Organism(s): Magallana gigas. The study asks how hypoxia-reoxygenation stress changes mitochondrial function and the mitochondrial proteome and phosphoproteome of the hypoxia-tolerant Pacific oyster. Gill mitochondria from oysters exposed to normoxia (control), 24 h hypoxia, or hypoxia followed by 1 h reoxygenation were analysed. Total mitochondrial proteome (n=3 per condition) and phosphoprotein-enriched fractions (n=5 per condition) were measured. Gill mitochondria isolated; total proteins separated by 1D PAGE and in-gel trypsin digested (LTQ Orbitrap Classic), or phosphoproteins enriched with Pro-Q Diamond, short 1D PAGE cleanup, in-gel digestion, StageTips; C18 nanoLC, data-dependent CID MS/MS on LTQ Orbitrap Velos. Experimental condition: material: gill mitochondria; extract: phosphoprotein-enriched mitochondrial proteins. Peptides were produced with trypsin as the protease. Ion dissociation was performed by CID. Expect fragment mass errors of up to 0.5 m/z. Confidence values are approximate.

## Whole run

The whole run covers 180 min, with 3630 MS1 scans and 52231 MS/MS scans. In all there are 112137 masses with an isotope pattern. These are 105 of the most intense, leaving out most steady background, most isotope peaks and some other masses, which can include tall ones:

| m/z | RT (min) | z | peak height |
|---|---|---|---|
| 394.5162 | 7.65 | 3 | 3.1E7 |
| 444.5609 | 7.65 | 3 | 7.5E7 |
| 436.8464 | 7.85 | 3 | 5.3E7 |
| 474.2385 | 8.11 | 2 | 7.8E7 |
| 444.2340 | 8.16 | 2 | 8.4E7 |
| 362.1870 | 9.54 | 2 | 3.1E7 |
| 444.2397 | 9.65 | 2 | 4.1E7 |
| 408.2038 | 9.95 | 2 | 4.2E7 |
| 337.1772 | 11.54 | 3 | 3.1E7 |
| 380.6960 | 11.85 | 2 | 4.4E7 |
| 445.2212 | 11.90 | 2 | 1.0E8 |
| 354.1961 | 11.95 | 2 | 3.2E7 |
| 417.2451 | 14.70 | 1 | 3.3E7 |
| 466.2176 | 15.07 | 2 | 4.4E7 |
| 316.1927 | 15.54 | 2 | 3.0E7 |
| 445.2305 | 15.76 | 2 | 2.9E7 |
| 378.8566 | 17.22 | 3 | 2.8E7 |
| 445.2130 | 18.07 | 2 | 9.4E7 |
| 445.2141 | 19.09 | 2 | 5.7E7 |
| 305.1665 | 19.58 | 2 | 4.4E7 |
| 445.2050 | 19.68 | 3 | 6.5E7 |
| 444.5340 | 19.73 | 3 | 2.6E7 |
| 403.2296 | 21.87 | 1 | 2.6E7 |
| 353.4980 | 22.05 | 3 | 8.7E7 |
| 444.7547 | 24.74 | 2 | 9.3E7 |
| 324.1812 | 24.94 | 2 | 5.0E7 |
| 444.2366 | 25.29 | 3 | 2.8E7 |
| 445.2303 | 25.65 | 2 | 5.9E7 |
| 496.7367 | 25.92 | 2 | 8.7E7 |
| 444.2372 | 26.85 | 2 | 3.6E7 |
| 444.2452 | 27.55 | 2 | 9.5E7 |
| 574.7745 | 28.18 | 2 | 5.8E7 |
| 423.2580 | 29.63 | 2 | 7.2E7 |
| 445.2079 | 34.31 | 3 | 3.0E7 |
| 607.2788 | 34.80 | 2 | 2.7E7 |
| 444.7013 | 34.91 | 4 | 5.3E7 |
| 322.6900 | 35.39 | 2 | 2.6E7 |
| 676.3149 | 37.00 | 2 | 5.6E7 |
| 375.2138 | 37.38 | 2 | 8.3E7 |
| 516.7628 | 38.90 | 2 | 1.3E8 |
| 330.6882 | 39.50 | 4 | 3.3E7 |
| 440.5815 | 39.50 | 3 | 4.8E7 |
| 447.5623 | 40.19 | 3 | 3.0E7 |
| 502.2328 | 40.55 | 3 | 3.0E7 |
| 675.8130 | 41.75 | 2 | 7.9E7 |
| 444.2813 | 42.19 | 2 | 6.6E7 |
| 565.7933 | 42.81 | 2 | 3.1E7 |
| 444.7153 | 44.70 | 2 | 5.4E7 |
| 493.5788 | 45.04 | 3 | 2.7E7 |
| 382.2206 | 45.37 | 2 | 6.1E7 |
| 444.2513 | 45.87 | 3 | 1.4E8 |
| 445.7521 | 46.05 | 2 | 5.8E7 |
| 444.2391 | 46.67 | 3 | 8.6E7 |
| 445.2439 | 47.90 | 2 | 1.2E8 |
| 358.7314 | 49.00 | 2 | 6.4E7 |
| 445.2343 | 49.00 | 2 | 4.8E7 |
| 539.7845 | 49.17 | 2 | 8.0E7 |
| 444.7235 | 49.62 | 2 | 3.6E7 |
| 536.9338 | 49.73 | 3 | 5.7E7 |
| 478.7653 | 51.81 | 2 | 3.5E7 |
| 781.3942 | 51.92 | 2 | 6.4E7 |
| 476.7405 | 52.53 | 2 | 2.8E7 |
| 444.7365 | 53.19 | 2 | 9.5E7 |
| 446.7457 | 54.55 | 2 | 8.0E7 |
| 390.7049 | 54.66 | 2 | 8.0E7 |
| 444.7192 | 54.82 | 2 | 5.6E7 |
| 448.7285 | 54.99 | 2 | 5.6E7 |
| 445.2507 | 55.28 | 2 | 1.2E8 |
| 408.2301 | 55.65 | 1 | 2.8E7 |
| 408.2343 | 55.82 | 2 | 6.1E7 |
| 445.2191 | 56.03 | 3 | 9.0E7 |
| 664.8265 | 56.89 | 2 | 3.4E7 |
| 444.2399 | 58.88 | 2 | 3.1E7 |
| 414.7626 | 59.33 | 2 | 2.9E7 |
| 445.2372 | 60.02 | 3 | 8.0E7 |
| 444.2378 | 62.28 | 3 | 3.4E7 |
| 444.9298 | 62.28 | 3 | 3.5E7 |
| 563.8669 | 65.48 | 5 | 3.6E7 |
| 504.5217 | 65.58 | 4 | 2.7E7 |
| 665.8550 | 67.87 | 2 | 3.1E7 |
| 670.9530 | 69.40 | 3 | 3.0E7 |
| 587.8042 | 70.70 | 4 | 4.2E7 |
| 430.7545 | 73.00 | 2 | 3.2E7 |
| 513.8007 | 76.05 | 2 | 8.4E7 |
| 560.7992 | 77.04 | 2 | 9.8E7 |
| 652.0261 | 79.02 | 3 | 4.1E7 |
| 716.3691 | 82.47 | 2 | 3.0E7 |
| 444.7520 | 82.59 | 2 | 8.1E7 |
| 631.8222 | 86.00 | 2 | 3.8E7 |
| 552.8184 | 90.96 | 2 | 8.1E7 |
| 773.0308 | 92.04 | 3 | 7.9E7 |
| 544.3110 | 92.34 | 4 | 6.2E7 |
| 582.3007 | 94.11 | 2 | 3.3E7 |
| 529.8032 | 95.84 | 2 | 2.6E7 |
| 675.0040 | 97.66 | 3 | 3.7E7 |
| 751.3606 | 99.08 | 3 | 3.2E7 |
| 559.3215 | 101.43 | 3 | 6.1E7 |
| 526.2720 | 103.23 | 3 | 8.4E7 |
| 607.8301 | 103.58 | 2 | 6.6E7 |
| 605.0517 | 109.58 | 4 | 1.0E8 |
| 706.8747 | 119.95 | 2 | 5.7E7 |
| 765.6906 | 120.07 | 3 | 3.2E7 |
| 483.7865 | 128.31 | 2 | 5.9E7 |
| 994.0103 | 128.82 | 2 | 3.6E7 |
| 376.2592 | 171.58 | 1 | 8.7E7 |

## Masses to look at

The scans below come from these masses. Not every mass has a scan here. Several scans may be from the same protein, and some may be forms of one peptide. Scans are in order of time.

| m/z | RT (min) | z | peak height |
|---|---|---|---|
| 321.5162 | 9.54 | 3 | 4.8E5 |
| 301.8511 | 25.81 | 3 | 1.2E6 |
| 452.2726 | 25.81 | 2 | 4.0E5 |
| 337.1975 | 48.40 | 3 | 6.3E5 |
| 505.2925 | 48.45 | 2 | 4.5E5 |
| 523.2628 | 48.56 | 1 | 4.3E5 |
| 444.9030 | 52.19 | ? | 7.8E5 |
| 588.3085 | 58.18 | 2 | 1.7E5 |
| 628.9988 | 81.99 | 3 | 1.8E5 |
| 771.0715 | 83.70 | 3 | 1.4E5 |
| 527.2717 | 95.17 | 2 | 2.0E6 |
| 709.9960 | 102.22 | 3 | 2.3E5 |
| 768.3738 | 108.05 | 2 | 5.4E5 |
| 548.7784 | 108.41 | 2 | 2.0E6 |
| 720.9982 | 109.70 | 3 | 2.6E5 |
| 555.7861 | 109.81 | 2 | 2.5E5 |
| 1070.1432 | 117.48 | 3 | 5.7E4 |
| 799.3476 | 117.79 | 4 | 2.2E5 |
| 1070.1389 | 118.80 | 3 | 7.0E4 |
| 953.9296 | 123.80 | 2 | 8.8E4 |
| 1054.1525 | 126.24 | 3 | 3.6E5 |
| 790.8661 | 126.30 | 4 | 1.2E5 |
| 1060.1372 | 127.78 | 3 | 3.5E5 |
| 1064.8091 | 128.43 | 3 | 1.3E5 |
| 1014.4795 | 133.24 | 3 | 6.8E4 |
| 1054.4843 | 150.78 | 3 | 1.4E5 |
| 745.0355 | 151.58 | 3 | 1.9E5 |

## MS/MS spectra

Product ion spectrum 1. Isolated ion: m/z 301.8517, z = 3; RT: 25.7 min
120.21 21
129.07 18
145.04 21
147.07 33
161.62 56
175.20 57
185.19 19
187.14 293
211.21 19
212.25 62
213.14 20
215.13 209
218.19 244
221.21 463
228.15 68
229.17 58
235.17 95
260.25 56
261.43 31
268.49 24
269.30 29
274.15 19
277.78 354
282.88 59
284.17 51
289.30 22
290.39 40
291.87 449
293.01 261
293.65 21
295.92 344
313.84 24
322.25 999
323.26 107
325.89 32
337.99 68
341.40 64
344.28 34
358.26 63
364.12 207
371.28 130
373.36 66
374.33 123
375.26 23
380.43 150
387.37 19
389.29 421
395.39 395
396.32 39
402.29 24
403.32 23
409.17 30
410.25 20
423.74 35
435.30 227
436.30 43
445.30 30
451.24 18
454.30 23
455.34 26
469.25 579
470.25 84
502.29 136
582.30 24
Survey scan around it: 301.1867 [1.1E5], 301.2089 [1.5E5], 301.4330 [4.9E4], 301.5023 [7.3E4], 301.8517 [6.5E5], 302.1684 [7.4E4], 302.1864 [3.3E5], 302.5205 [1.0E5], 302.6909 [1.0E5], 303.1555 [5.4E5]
Peak assignments: 175.20 is y1, 322.25 is y2, 435.30 is y3, 218.19 is y3++, 380.43 is y6++, 145.04 is b2, 469.25 is b5, 235.17 is b5++, 582.30 is b6, 291.87 is b6++, 295.92 is parent-H2O+++, 120.21 is imm F, 436.30 is y3 M+1, 470.25 is b5 M+1
Top candidate: GSKPVIFR
Confidence in the match: confident, 98%
Other contenders: none found

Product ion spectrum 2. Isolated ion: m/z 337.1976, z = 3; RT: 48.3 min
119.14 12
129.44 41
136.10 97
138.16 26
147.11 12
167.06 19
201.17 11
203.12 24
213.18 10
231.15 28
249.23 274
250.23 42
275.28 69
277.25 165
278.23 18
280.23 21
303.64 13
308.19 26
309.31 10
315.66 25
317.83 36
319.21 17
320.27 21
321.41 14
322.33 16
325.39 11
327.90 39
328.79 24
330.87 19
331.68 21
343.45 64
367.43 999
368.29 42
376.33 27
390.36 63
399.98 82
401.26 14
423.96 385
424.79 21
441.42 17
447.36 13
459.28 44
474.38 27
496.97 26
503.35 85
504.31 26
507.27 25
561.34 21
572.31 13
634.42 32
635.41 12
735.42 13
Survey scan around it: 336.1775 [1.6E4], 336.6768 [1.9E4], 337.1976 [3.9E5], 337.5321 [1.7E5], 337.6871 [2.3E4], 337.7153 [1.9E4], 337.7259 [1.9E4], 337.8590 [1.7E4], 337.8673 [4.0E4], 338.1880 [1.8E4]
Peak assignments: 275.28 is y2, 138.16 is y2++, 390.36 is y3, 503.35 is y4, 634.42 is y5, 317.83 is y5++, 367.43 is y6++, 423.96 is y7++, 277.25 is b2, 376.33 is b3, 507.27 is b4, 735.42 is b6, 249.23 is a2, 136.10 is imm Y, 504.31 is y4 M+1, 635.41 is y5 M+1
Top candidate: YLVMIDKK
Confidence in the match: confident, 99%
Other contenders: none found

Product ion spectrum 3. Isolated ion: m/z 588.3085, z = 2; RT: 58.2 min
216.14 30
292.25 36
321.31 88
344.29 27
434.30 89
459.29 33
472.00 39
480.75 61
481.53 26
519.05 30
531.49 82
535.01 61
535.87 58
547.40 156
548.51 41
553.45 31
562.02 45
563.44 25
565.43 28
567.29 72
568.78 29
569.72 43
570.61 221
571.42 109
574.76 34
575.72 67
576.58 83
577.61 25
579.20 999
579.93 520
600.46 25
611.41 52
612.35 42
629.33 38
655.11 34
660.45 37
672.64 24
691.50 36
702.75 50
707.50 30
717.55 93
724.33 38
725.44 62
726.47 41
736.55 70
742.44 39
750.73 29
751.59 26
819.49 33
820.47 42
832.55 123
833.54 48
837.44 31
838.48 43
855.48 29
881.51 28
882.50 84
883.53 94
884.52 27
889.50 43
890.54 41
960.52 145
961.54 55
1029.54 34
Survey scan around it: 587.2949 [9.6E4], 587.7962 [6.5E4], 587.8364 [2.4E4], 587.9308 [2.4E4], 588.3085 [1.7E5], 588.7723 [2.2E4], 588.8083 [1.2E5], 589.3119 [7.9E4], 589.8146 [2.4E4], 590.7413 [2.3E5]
Peak assignments: 321.31 is y2, 434.30 is y3, 547.40 is y4, 660.45 is y5, 717.55 is y6, 832.55 is y7, 960.52 is y8, 531.49 is y9++, 216.14 is b2, 344.29 is b3, 459.29 is b4, 629.33 is b6, 742.44 is b7, 855.48 is b8, 1029.54 is b9, 611.41 is b6-H2O, 725.44 is b7-NH3, 837.44 is b8-H2O, 838.48 is b8-NH3, 579.20 is parent-H2O++, 548.51 is y4 M+1, 833.54 is y7 M+1, 961.54 is y8 M+1
Top candidate: NTQDGILLC[+71.0371]K
Confidence in the match: probable, 90%
Other contenders: none found

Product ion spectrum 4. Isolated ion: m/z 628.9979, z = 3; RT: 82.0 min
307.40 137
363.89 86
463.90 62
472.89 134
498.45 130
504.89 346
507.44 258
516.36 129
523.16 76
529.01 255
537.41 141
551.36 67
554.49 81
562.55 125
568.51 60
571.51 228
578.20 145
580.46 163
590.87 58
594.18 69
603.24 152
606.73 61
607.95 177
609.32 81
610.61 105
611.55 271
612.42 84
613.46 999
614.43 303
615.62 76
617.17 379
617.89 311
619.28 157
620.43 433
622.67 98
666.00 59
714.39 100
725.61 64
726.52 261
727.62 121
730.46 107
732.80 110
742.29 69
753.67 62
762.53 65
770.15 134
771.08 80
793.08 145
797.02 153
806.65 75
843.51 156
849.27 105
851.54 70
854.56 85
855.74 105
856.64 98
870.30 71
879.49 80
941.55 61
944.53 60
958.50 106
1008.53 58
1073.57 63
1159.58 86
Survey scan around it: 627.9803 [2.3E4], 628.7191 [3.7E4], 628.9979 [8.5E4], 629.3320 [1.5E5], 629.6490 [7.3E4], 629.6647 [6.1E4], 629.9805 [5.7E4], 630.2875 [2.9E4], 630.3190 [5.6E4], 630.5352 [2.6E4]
Peak assignments: 613.46 is y5, 307.40 is y5++, 726.52 is y6, 363.89 is y6++, 854.56 is y7, 941.55 is y8, 551.36 is b5, 714.39 is b6, 843.51 is b7, 944.53 is b8, 472.89 is b8++, 1159.58 is b10, 580.46 is b10++, 742.29 is b13++, 806.65 is b14++, 498.45 is y4-H2O, 463.90 is b8-H2O++, 507.44 is b9-H2O++, 571.51 is b10-H2O++, 516.36 is y4 or b9++, 614.43 is y5 M+1, 727.62 is y6 M+1
Top candidate: HVSNLYETSQIPIEVR
Confidence in the match: confident, 99%
Other contenders: none found

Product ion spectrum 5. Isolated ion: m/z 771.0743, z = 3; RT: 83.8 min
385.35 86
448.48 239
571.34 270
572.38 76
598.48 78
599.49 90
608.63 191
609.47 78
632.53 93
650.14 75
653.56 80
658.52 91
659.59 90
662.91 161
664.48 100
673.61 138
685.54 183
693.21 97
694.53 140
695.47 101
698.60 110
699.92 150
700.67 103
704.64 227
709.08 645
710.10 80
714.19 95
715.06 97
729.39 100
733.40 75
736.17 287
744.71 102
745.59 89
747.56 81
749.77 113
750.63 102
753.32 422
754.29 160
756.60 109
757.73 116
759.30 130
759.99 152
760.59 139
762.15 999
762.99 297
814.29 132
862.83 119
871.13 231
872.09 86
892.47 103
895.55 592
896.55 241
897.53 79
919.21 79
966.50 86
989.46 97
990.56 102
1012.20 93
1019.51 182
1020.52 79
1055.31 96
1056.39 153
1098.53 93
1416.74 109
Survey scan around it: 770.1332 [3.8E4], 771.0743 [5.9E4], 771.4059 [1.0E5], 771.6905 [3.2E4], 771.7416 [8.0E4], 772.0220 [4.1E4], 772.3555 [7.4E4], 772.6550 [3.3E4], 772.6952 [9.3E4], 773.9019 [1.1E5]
Peak assignments: 571.34 is y5, 685.54 is y6, 895.55 is y8, 448.48 is y8++, 966.50 is y9, 1056.39 is y19++, 704.64 is y19+++, 693.21 is b6, 673.61 is b12++, 1416.74 is b13, 709.08 is b13++, 757.73 is b14++, 814.29 is b15++, 871.13 is b16++, 1012.20 is b19++, 664.48 is b12-H2O++, 699.92 is b13-H2O++, 572.38 is y5 M+1, 896.55 is y8 M+1
Top candidate: VTPEEHPVLLTEAPLNPNANR
Confidence in the match: confident, 99%
Other contenders: none found

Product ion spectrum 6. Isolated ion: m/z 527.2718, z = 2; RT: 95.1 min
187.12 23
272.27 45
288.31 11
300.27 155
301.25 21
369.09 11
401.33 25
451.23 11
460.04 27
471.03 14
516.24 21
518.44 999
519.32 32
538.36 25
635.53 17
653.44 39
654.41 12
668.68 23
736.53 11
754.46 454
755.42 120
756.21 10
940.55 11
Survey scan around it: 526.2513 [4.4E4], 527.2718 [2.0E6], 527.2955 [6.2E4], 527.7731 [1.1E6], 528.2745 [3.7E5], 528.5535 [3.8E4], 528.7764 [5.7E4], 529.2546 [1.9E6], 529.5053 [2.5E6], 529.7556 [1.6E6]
Peak assignments: 288.31 is y2, 538.36 is y4, 653.44 is y5, 754.46 is y6, 300.27 is b2, 401.33 is b3, 516.24 is b4, 272.27 is a2, 518.44 is parent-H2O++, 654.41 is y5 M+1, 755.42 is y6 M+1
Top candidate: LWTDSYLR
Confidence in the match: confident, 99%
Other contenders: none found

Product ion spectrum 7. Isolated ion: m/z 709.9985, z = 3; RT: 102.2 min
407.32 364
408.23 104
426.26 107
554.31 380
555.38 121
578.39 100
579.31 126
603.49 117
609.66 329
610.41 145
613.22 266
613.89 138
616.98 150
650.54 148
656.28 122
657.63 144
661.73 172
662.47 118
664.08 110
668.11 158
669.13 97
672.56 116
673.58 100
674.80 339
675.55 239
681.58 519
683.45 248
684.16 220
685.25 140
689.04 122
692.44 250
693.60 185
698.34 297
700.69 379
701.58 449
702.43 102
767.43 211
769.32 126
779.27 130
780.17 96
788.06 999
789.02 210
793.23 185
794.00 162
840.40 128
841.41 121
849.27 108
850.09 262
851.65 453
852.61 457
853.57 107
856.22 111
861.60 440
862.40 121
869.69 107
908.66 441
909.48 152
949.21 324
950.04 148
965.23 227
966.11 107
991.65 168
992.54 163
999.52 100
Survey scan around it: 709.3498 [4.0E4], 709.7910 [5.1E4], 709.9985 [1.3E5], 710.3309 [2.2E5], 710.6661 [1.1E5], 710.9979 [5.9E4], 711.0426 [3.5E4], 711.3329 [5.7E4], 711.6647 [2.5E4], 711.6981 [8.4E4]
Peak assignments: 407.32 is y3, 701.58 is y5, 616.98 is y9++, 681.58 is y10++, 908.66 is y14++, 426.26 is b5, 767.43 is b8, 650.54 is b12++, 861.60 is b15++, 991.65 is b17++, 554.31 is y4 or b6, 788.06 is y12++ or b14++, 702.43 is y5 M+1
Top candidate: GSPALQNVEENC[+57.0215]QFFPYK
Confidence in the match: confident, 99%
Other contenders: none found

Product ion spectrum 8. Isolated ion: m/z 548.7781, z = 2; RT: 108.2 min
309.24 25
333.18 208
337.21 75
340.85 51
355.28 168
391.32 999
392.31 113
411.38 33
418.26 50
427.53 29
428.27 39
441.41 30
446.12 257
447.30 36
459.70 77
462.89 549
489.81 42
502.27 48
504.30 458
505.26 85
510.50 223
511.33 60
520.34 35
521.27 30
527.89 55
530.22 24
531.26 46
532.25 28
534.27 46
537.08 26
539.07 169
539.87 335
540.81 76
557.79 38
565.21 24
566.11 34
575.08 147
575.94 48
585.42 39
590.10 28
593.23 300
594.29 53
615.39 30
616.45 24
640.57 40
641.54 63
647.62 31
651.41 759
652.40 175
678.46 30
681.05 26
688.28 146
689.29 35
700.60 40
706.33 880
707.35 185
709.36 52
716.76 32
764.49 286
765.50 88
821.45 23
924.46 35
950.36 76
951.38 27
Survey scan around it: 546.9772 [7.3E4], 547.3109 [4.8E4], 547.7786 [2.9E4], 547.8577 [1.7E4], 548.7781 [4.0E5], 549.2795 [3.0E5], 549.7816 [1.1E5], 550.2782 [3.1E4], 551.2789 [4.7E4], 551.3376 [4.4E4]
Peak assignments: 391.32 is y3, 504.30 is y4, 651.41 is y5, 764.49 is y6, 924.46 is y7, 462.89 is y7++, 333.18 is b3, 446.12 is b4, 593.23 is b5, 706.33 is b6, 950.36 is b8, 688.28 is b6-H2O, 565.21 is a5, 539.87 is parent-H2O++, 392.31 is y3 M+1, 447.30 is b4 M+1, 505.26 is y4 M+1, 594.29 is b5 M+1, 652.40 is y5 M+1, 689.29 is b6-H2O M+1, 707.35 is b6 M+1, 765.50 is y6 M+1, 951.38 is b8 M+1
Top candidate: GDC[+57.0215]IFIPFK
Confidence in the match: confident, 99%
Other contenders: none found

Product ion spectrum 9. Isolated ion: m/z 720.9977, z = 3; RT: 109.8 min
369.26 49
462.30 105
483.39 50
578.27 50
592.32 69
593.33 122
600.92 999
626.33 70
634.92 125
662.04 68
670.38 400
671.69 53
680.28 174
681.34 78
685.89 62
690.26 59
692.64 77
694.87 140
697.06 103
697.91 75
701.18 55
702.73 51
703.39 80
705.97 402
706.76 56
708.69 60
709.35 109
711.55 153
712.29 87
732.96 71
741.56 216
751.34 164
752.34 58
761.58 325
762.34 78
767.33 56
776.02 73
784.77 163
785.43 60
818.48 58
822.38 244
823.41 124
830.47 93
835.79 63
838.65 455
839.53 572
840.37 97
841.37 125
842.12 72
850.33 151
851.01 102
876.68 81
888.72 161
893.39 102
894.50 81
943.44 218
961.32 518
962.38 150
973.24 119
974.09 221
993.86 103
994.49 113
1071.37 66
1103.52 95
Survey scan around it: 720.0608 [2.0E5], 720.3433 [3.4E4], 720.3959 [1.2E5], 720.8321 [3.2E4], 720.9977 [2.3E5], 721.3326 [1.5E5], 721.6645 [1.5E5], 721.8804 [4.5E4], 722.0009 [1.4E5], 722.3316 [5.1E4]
Peak assignments: 462.30 is y3, 593.33 is y4, 680.28 is y5, 751.34 is y6, 822.38 is y7, 893.39 is y8, 1103.52 is y10, 600.92 is y11++, 961.32 is b8, 578.27 is b10++, 634.92 is b11++, 670.38 is b12++, 705.97 is b13++, 741.56 is b14++, 784.77 is b15++, 850.33 is b16++, 943.44 is b17++, 841.37 is b16-H2O++, 993.86 is b18++ or y18-H2O++, 681.34 is y5 M+1, 752.34 is y6 M+1, 823.41 is y7 M+1, 962.38 is b8 M+1
Top candidate: RQEGEDDMPPLAAASMWTR
Confidence in the match: confident, 99%
Other contenders: none found

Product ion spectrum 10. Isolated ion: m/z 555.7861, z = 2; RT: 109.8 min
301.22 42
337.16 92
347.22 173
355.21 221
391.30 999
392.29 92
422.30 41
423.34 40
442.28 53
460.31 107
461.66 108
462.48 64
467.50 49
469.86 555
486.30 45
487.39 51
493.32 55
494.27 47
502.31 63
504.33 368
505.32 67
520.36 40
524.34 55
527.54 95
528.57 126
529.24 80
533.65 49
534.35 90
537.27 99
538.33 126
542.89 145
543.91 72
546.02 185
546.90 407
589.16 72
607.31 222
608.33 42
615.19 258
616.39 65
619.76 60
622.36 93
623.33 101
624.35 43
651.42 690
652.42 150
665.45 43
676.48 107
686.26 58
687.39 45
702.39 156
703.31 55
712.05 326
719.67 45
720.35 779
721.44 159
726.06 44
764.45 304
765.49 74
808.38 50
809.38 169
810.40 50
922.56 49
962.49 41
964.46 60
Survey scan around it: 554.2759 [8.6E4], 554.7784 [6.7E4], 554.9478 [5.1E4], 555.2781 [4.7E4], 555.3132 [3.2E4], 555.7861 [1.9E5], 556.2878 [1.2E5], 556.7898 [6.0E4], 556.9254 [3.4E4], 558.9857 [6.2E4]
Peak assignments: nothing assigned
Top candidate: no confident match

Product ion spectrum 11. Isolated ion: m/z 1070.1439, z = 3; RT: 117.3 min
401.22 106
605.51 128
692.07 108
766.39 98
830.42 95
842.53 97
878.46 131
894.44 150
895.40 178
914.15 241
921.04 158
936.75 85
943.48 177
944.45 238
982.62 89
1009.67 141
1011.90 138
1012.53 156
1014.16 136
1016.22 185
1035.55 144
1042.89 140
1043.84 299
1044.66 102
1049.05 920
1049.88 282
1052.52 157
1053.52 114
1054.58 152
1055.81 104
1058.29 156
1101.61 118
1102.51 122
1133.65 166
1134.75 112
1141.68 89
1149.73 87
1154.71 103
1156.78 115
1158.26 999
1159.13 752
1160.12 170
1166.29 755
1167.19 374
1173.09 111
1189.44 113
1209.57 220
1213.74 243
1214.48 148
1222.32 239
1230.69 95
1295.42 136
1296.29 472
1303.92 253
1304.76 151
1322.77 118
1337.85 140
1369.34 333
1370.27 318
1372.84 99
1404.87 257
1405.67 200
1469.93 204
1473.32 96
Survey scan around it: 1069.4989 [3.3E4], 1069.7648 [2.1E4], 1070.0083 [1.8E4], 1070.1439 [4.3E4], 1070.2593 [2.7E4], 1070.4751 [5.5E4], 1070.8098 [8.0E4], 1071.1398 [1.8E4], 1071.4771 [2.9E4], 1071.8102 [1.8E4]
Peak assignments: 842.53 is y7, 943.48 is y8, 1209.57 is y10, 1322.77 is y11, 1158.26 is y21++, 1222.32 is y22++, 1369.34 is y24++, 1404.87 is y25++, 401.22 is b3, 766.39 is b6, 894.44 is b7, 1133.65 is b20++, 1054.58 is y9-H2O, 605.51 is y10++ or y16+++
Top candidate: C[+71.0371]PEAM[+15.9949]FQPSFLGMESSGIHETSYNSIMK
Confidence in the match: unlikely, 35%
Other contenders: another sequence or form (likely, 65%)

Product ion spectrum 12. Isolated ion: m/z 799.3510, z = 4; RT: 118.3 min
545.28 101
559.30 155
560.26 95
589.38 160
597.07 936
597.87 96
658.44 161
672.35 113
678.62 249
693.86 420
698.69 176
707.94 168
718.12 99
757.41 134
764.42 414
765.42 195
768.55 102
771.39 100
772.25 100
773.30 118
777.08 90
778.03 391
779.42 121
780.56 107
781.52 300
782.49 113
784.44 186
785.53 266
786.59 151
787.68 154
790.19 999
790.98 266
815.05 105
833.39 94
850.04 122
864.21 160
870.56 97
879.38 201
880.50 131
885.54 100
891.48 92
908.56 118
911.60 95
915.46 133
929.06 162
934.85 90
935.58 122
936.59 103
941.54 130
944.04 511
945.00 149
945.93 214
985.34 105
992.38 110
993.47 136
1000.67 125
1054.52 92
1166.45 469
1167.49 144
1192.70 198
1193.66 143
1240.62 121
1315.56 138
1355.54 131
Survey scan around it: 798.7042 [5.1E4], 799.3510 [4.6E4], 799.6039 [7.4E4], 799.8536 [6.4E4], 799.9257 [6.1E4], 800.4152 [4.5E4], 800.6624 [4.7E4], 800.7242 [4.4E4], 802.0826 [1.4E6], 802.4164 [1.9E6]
Peak assignments: 771.39 is y6, 785.53 is y14++, 850.04 is y15++, 915.46 is y16++, 944.04 is y17++, 1000.67 is y18++, 1166.45 is y21++, 778.03 is y21+++, 864.21 is b7, 929.06 is b17++, 985.34 is b18++
Top candidate: C[+57.0215]PEAMFQPSFLGMESSGIHETSYNSIM[+15.9949]K
Confidence in the match: probable, 85%
Other contenders: another sequence or form (unlikely, 15%)

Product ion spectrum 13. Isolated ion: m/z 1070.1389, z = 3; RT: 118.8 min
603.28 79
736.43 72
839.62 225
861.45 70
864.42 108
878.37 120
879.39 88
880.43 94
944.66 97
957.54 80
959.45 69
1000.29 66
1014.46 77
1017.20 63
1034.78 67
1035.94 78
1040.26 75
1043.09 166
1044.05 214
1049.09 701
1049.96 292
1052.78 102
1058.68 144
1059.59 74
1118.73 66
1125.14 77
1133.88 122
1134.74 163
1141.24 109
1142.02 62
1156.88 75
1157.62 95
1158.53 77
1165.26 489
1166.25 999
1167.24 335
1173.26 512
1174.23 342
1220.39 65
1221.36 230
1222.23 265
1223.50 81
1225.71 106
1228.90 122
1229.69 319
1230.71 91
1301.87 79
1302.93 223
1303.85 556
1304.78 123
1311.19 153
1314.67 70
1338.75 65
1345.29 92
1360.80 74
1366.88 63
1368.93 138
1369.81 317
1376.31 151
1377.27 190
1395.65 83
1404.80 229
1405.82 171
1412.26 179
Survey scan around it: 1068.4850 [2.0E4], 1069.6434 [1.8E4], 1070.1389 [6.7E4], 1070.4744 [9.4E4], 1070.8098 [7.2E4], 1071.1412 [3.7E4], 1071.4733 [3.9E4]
Peak assignments: 959.45 is y8, 1225.71 is y10, 1338.75 is y11, 1395.65 is y12, 1166.25 is y21++, 1303.85 is y23++, 1368.93 is y24++, 1404.80 is y25++, 603.28 is b5, 878.37 is b7, 861.45 is b7-NH3, 957.54 is b8-H2O
Top candidate: C[+71.0371]PEAMFQPSFLGMESSGIHETSYNSIM[+15.9949]K
Confidence in the match: unlikely, 35%
Other contenders: another sequence or form (likely, 65%)

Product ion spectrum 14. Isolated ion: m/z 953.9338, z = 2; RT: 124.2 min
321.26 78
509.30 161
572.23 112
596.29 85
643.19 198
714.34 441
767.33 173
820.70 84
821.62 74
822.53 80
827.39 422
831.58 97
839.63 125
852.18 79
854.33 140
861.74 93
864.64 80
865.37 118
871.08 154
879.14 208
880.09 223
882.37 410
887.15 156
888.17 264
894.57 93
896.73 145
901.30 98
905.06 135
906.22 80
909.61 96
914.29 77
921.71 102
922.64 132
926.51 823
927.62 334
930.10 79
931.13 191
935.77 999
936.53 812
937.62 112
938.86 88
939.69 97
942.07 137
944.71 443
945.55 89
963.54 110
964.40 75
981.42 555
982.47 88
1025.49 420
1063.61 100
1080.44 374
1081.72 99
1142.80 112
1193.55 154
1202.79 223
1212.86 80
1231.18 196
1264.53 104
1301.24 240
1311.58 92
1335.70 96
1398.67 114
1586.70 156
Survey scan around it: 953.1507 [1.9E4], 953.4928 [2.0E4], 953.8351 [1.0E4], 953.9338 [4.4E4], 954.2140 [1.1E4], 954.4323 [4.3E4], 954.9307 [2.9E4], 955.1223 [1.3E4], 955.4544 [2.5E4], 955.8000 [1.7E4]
Peak assignments: 596.29 is y5, 767.33 is y7, 882.37 is y8, 981.42 is y9, 1080.44 is y10, 1193.55 is y11, 1264.53 is y12, 1335.70 is y13, 572.23 is b5, 643.19 is b6, 714.34 is b7, 827.39 is b8, 926.51 is b9, 1025.49 is b10, 1311.58 is b13, 865.37 is y8-NH3, 944.71 is parent-H2O++, 927.62 is b9 M+1, 982.47 is y9 M+1
Top candidate: [+42.0106]-GDEDIAALVVDNGTGMC[+57.0215]K
Confidence in the match: probable, 90%
Other contenders: none found

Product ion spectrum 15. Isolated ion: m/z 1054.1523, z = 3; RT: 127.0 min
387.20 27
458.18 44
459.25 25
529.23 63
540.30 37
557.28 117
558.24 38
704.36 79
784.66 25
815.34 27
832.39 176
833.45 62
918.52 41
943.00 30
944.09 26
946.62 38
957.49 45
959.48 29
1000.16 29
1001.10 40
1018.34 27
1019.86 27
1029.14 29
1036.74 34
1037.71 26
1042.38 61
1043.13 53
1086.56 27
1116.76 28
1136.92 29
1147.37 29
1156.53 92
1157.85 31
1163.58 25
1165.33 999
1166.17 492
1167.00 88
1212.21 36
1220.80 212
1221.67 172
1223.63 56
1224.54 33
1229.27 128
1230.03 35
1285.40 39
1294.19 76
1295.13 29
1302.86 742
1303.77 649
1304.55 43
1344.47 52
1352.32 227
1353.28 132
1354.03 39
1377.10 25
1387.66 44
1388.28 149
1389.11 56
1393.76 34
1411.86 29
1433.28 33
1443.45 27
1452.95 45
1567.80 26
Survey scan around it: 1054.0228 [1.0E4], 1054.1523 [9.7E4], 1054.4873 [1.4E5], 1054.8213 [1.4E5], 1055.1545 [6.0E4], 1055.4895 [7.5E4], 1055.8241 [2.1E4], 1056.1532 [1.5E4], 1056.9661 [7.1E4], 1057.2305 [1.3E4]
Peak assignments: 957.49 is y8, 1086.56 is y9, 1223.63 is y10, 1393.76 is y12, 1567.80 is y14, 943.00 is y17++, 1116.76 is y20++, 1165.33 is y21++, 1229.27 is y22++, 1302.86 is y23++, 1352.32 is y24++, 1387.66 is y25++, 387.20 is b3, 458.18 is b4, 557.28 is b5, 704.36 is b6, 832.39 is b7, 1163.58 is b10, 815.34 is b7-NH3, 529.23 is a5, 1156.53 is y21-NH3++ or y21-H2O++, 558.24 is b5 M+1, 833.45 is b7 M+1, 1224.54 is y10 M+1
Top candidate: C[+57.0215]PEAVFQPSFLGMESSGIHETTYNSIMK
Confidence in the match: confident, 99%
Other contenders: none found

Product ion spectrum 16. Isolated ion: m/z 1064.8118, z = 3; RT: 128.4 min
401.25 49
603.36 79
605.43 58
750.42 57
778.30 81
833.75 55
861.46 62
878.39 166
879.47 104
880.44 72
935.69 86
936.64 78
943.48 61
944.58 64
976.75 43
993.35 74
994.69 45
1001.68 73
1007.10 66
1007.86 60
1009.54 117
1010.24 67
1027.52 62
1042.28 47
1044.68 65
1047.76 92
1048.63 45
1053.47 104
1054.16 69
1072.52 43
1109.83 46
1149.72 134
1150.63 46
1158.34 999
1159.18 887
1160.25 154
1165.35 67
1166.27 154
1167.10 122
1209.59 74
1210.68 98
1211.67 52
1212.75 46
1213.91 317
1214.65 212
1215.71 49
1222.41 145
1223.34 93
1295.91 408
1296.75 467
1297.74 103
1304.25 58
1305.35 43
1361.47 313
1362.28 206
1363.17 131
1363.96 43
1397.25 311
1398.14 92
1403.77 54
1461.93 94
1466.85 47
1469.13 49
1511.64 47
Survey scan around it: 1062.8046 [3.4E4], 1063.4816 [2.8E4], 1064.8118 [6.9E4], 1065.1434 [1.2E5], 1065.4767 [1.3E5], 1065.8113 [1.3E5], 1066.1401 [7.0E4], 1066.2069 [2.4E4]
Peak assignments: 943.48 is y8, 1072.52 is y9, 1466.85 is y13, 1109.83 is y20++, 1158.34 is y21++, 1222.41 is y22++, 1295.91 is y23++, 1361.47 is y24++, 401.25 is b3, 603.36 is b5, 750.42 is b6, 878.39 is b7, 1210.68 is b22-H2O++, 935.69 is y17++ or b17++, 879.47 is b7 M+1
Top candidate: C[+57.0215]PE[+14.0157]AMFQPSFLGMESSGIHETSYNSIMK
Confidence in the match: unlikely, 35%
Other contenders: another sequence or form (likely, 65%)

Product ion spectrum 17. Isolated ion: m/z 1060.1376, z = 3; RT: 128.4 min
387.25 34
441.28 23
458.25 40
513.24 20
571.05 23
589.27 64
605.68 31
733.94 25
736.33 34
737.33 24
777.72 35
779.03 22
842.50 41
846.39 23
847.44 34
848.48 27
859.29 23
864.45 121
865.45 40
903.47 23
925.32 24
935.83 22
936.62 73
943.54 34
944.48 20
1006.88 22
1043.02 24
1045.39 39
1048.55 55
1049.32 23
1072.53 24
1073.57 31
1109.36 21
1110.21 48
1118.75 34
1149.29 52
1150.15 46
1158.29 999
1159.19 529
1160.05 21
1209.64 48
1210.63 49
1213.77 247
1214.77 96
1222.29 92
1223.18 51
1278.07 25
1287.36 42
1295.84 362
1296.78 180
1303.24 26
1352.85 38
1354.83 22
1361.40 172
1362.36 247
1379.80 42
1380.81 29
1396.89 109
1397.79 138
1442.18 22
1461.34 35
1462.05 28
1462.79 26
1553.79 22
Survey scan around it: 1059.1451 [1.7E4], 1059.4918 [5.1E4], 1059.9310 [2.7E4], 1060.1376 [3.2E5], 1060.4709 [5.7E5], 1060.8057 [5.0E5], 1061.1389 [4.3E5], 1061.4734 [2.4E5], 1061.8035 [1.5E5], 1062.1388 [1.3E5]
Peak assignments: 842.50 is y7, 943.54 is y8, 1072.53 is y9, 1209.64 is y10, 1379.80 is y12, 733.94 is y13++, 1553.79 is y14, 1158.29 is y21++, 1222.29 is y22++, 1295.84 is y23++, 1361.40 is y24++, 1396.89 is y25++, 1461.34 is y26++, 387.25 is b3, 458.25 is b4, 589.27 is b5, 736.33 is b6, 864.45 is b7, 1048.55 is b9, 1118.75 is b20++, 846.39 is b7-H2O, 865.45 is b7 M+1, 1380.81 is y12 M+1
Top candidate: C[+57.0215]PEAMFQPSFLGMESSGIHETSYNSIMK
Confidence in the match: confident, 99%
Other contenders: none found

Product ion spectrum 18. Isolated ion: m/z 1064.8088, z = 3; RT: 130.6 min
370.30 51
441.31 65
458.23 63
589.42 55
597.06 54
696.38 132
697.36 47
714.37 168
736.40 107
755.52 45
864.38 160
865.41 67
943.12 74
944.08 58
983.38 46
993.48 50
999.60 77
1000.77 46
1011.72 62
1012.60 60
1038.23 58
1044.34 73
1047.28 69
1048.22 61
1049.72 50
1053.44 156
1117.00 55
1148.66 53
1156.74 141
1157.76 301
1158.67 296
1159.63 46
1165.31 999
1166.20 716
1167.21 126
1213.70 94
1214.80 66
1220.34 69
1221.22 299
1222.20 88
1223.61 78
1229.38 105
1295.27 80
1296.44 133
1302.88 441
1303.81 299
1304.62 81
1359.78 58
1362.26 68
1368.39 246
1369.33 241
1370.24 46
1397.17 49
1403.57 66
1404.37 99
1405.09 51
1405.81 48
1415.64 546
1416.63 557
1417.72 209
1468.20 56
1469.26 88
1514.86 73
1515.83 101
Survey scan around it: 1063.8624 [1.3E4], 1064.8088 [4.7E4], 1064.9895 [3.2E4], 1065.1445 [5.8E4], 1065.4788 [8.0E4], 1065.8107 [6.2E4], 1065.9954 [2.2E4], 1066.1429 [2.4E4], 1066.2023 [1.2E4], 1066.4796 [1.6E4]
Peak assignments: 755.52 is y6, 1223.61 is y10, 943.12 is y17++, 999.60 is y18++, 1165.31 is y21++, 1229.38 is y22++, 1302.88 is y23++, 1368.39 is y24++, 1403.57 is y25++, 1468.20 is y26++, 458.23 is b4, 736.40 is b6, 864.38 is b7, 865.41 is b7 M+1
Top candidate: C[+57.0215]PEAMFQPSFLGMESSGIHETTYNSIMK
Confidence in the match: possible, 55%
Other contenders: C[+57.0215]PEAMFQPSFLGMESSGLHETTFNSIM[+15.9949]K (unlikely, 15%); C[+57.0215]PEAMFQPSFLGM[+15.9949]ESAGIHETTYNSIMK (unlikely, 10%); another sequence or form (unlikely, 20%)

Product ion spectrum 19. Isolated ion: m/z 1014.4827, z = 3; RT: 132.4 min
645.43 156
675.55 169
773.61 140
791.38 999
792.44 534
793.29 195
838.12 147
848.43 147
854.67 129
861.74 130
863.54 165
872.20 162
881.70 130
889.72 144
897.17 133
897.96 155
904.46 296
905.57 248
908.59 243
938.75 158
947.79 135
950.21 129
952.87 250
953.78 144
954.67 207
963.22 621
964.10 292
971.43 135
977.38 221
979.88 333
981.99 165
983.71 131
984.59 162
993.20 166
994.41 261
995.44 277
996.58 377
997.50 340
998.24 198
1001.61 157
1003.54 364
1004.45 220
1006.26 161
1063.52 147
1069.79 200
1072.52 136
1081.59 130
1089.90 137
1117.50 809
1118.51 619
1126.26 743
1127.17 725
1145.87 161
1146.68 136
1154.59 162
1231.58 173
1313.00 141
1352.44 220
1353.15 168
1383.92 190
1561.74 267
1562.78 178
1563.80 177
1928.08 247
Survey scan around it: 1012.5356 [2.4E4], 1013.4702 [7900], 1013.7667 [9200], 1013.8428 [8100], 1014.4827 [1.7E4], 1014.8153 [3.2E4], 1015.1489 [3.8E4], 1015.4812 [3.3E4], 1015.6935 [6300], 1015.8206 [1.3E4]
Peak assignments: 791.38 is y7, 904.46 is y8, 1117.50 is y10, 1561.74 is y14, 838.12 is y15++, 881.70 is y16++, 1089.90 is y20++, 863.54 is b8, 994.41 is b9, 1081.59 is b10, 963.22 is b18++, 1069.79 is b20++, 1126.26 is b21++, 1154.59 is b22++, 1383.92 is b26++, 977.38 is b9-NH3, 1063.52 is b10-H2O, 1003.54 is b19-H2O++, 792.44 is y7 M+1, 1118.51 is y10 M+1, 1562.78 is y14 M+1
Top candidate: AENHNLALMSAQSIGC[+57.0215]NIVNIGDDDLEK
Confidence in the match: probable, 90%
Other contenders: none found

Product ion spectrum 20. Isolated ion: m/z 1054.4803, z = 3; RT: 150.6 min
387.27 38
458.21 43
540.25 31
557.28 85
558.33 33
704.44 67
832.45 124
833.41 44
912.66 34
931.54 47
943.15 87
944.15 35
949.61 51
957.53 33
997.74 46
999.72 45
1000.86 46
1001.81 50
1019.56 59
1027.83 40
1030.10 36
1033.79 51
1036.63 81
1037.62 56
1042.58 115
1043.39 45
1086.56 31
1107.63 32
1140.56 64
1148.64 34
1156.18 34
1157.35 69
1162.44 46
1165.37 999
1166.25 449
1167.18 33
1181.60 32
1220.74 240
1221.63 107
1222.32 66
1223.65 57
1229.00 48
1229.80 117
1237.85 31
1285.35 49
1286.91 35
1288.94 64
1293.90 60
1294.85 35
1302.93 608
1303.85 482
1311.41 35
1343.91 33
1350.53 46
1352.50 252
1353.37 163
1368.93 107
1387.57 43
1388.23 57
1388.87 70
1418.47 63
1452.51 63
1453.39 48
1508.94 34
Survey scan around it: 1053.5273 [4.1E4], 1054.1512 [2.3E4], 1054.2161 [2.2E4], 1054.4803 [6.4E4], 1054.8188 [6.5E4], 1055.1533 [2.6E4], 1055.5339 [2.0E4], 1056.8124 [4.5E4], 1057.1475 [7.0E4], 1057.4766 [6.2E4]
Peak assignments: 957.53 is y8, 1086.56 is y9, 1223.65 is y10, 943.15 is y17++, 999.72 is y18++, 1165.37 is y21++, 1229.80 is y22++, 1302.93 is y23++, 1352.50 is y24++, 1388.23 is y25++, 387.27 is b3, 458.21 is b4, 557.28 is b5, 704.44 is b6, 1220.74 is y22-H2O++, 832.45 is b15-H2O++, 558.33 is b5 M+1
Top candidate: C[+57.0215]PEAVFQ[+0.9840]PSFLGMESSGIHETTYNSIMK
Confidence in the match: unlikely, 35%
Other contenders: C[+57.0215]PEAVFQPSFLGMESSGIHETTYNSIMK via the M+1 peak (unlikely, 15%); another sequence or form (possible, 50%)

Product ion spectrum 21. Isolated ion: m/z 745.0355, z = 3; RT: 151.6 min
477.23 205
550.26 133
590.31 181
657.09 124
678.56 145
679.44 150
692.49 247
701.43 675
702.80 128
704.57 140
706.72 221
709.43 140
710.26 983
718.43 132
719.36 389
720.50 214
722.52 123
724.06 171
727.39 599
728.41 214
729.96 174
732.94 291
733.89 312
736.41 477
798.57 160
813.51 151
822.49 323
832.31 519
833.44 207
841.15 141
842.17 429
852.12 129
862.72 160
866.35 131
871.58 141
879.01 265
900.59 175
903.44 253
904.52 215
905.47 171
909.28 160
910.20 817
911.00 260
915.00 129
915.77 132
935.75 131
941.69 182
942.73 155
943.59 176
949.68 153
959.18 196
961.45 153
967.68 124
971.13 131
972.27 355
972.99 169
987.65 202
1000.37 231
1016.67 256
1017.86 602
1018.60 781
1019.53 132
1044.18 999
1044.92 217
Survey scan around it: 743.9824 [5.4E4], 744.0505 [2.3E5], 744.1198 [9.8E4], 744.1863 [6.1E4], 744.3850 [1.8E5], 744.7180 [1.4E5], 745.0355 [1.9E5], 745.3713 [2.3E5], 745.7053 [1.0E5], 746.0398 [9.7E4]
Peak assignments: 477.23 is y4, 590.31 is y5, 719.36 is y6, 903.44 is y8, 852.12 is y15++, 961.45 is b10, 822.49 is b16++, 879.01 is b17++, 1044.18 is b20++, 701.43 is y12++ or b14++, 832.31 is y7 or b9, 959.18 is y17++ or b18++, 987.65 is y18++ or b19++, 720.50 is y6 M+1
Top candidate: DGSGTIDVSELQQALELC[+57.0215]GLK
Confidence in the match: probable, 90%
Other contenders: none found

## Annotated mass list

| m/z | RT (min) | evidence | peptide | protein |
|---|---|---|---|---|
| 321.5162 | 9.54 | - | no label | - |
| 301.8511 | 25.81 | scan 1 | GSKPVIFR | Uncharacterized protein (A0A8W8IC03) |
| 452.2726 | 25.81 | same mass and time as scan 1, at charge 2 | GSKPVIFR | Uncharacterized protein (A0A8W8IC03) |
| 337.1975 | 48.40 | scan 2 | YLVMIDKK | Uncharacterized protein (A0A8W8IC03) |
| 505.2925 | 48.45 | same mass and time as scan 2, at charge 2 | YLVMIDKK | Uncharacterized protein (A0A8W8IC03) |
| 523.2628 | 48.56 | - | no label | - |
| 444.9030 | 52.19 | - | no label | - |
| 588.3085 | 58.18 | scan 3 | NTQDGILLC[+71.0371]K | Plastin-2 (A0A8W8NS22) |
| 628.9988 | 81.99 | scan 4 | HVSNLYETSQIPIEVR | STAT transcription factor protein interaction domain-containing protein (A0A8W8NC03) |
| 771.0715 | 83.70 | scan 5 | VTPEEHPVLLTEAPLNPNANR | a variant or close relative of Actin (O17320) |
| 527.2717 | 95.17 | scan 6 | LWTDSYLR | Uncharacterized protein (A0A8W8IC03) |
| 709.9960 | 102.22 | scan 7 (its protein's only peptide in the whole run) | GSPALQNVEENC[+57.0215]QFFPYK | Cupin-like domain-containing protein (K1PAU1) (rests on one peptide) |
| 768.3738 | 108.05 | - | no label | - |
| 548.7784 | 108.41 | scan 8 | GDC[+57.0215]IFIPFK | Uncharacterized protein (A0A8W8IC03) |
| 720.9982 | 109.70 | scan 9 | RQEGEDDMPPLAAASMWTR | a variant or close relative of Golgi resident protein GCP60 (A0A8W8HQQ9) |
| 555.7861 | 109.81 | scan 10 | no label | - |
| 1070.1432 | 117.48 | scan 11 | C[+71.0371]PEAM[+15.9949]FQPSFLGMESSGIHETSYNSIMK (only a guess) | Actin (O17320), if the peptide is right |
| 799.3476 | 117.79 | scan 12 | C[+57.0215]PEAMFQPSFLGMESSGIHETSYNSIM[+15.9949]K | Actin (O17320) |
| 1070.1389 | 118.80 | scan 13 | C[+71.0371]PEAMFQPSFLGMESSGIHETSYNSIM[+15.9949]K (only a guess) | Actin (O17320), if the peptide is right |
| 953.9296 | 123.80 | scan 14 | [+42.0106]-GDEDIAALVVDNGTGMC[+57.0215]K | a variant or close relative of Actin (O17320) |
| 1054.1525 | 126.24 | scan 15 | C[+57.0215]PEAVFQPSFLGMESSGIHETTYNSIMK | a variant or close relative of Actin (O17320) |
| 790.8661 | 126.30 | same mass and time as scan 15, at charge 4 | C[+57.0215]PEAVFQPSFLGMESSGIHETTYNSIMK | a variant or close relative of Actin (O17320) |
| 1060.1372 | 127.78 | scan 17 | C[+57.0215]PEAMFQPSFLGMESSGIHETSYNSIMK | Actin (O17320) |
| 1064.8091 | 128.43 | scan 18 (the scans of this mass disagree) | C[+57.0215]PEAMFQPSFLGMESSGIHETTYNSIMK (uncertain) | - |
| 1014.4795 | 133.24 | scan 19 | AENHNLALMSAQSIGC[+57.0215]NIVNIGDDDLEK | Plastin-2 (A0A8W8NS22) |
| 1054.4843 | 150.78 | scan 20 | C[+57.0215]PEAVFQ[+0.9840]PSFLGMESSGIHETTYNSIMK (only a guess) | a variant or close relative of Actin (O17320), if the peptide is right |
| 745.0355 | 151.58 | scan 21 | DGSGTIDVSELQQALELC[+57.0215]GLK | Plastin-2 (A0A8W8NS22) |

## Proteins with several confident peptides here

- Scans 1, 2, 6 and 8: 4 peptides of Uncharacterized protein (A0A8W8IC03, Magallana gigas). These scans cover residues 59-66, 79-86, 187-194 and 239-247 of its 432 residues.
- Scans 3, 19 and 21: 3 peptides of Plastin-2 (A0A8W8NS22, Magallana gigas). These scans cover residues 27-47, 157-166 and 192-219 of its 625 residues.
- Scans 5, 12, 14, 15 and 17: 4 peptides of Actin (O17320, Magallana gigas) or of its close relatives. Scans 11, 13, 16 and 20 may belong here too.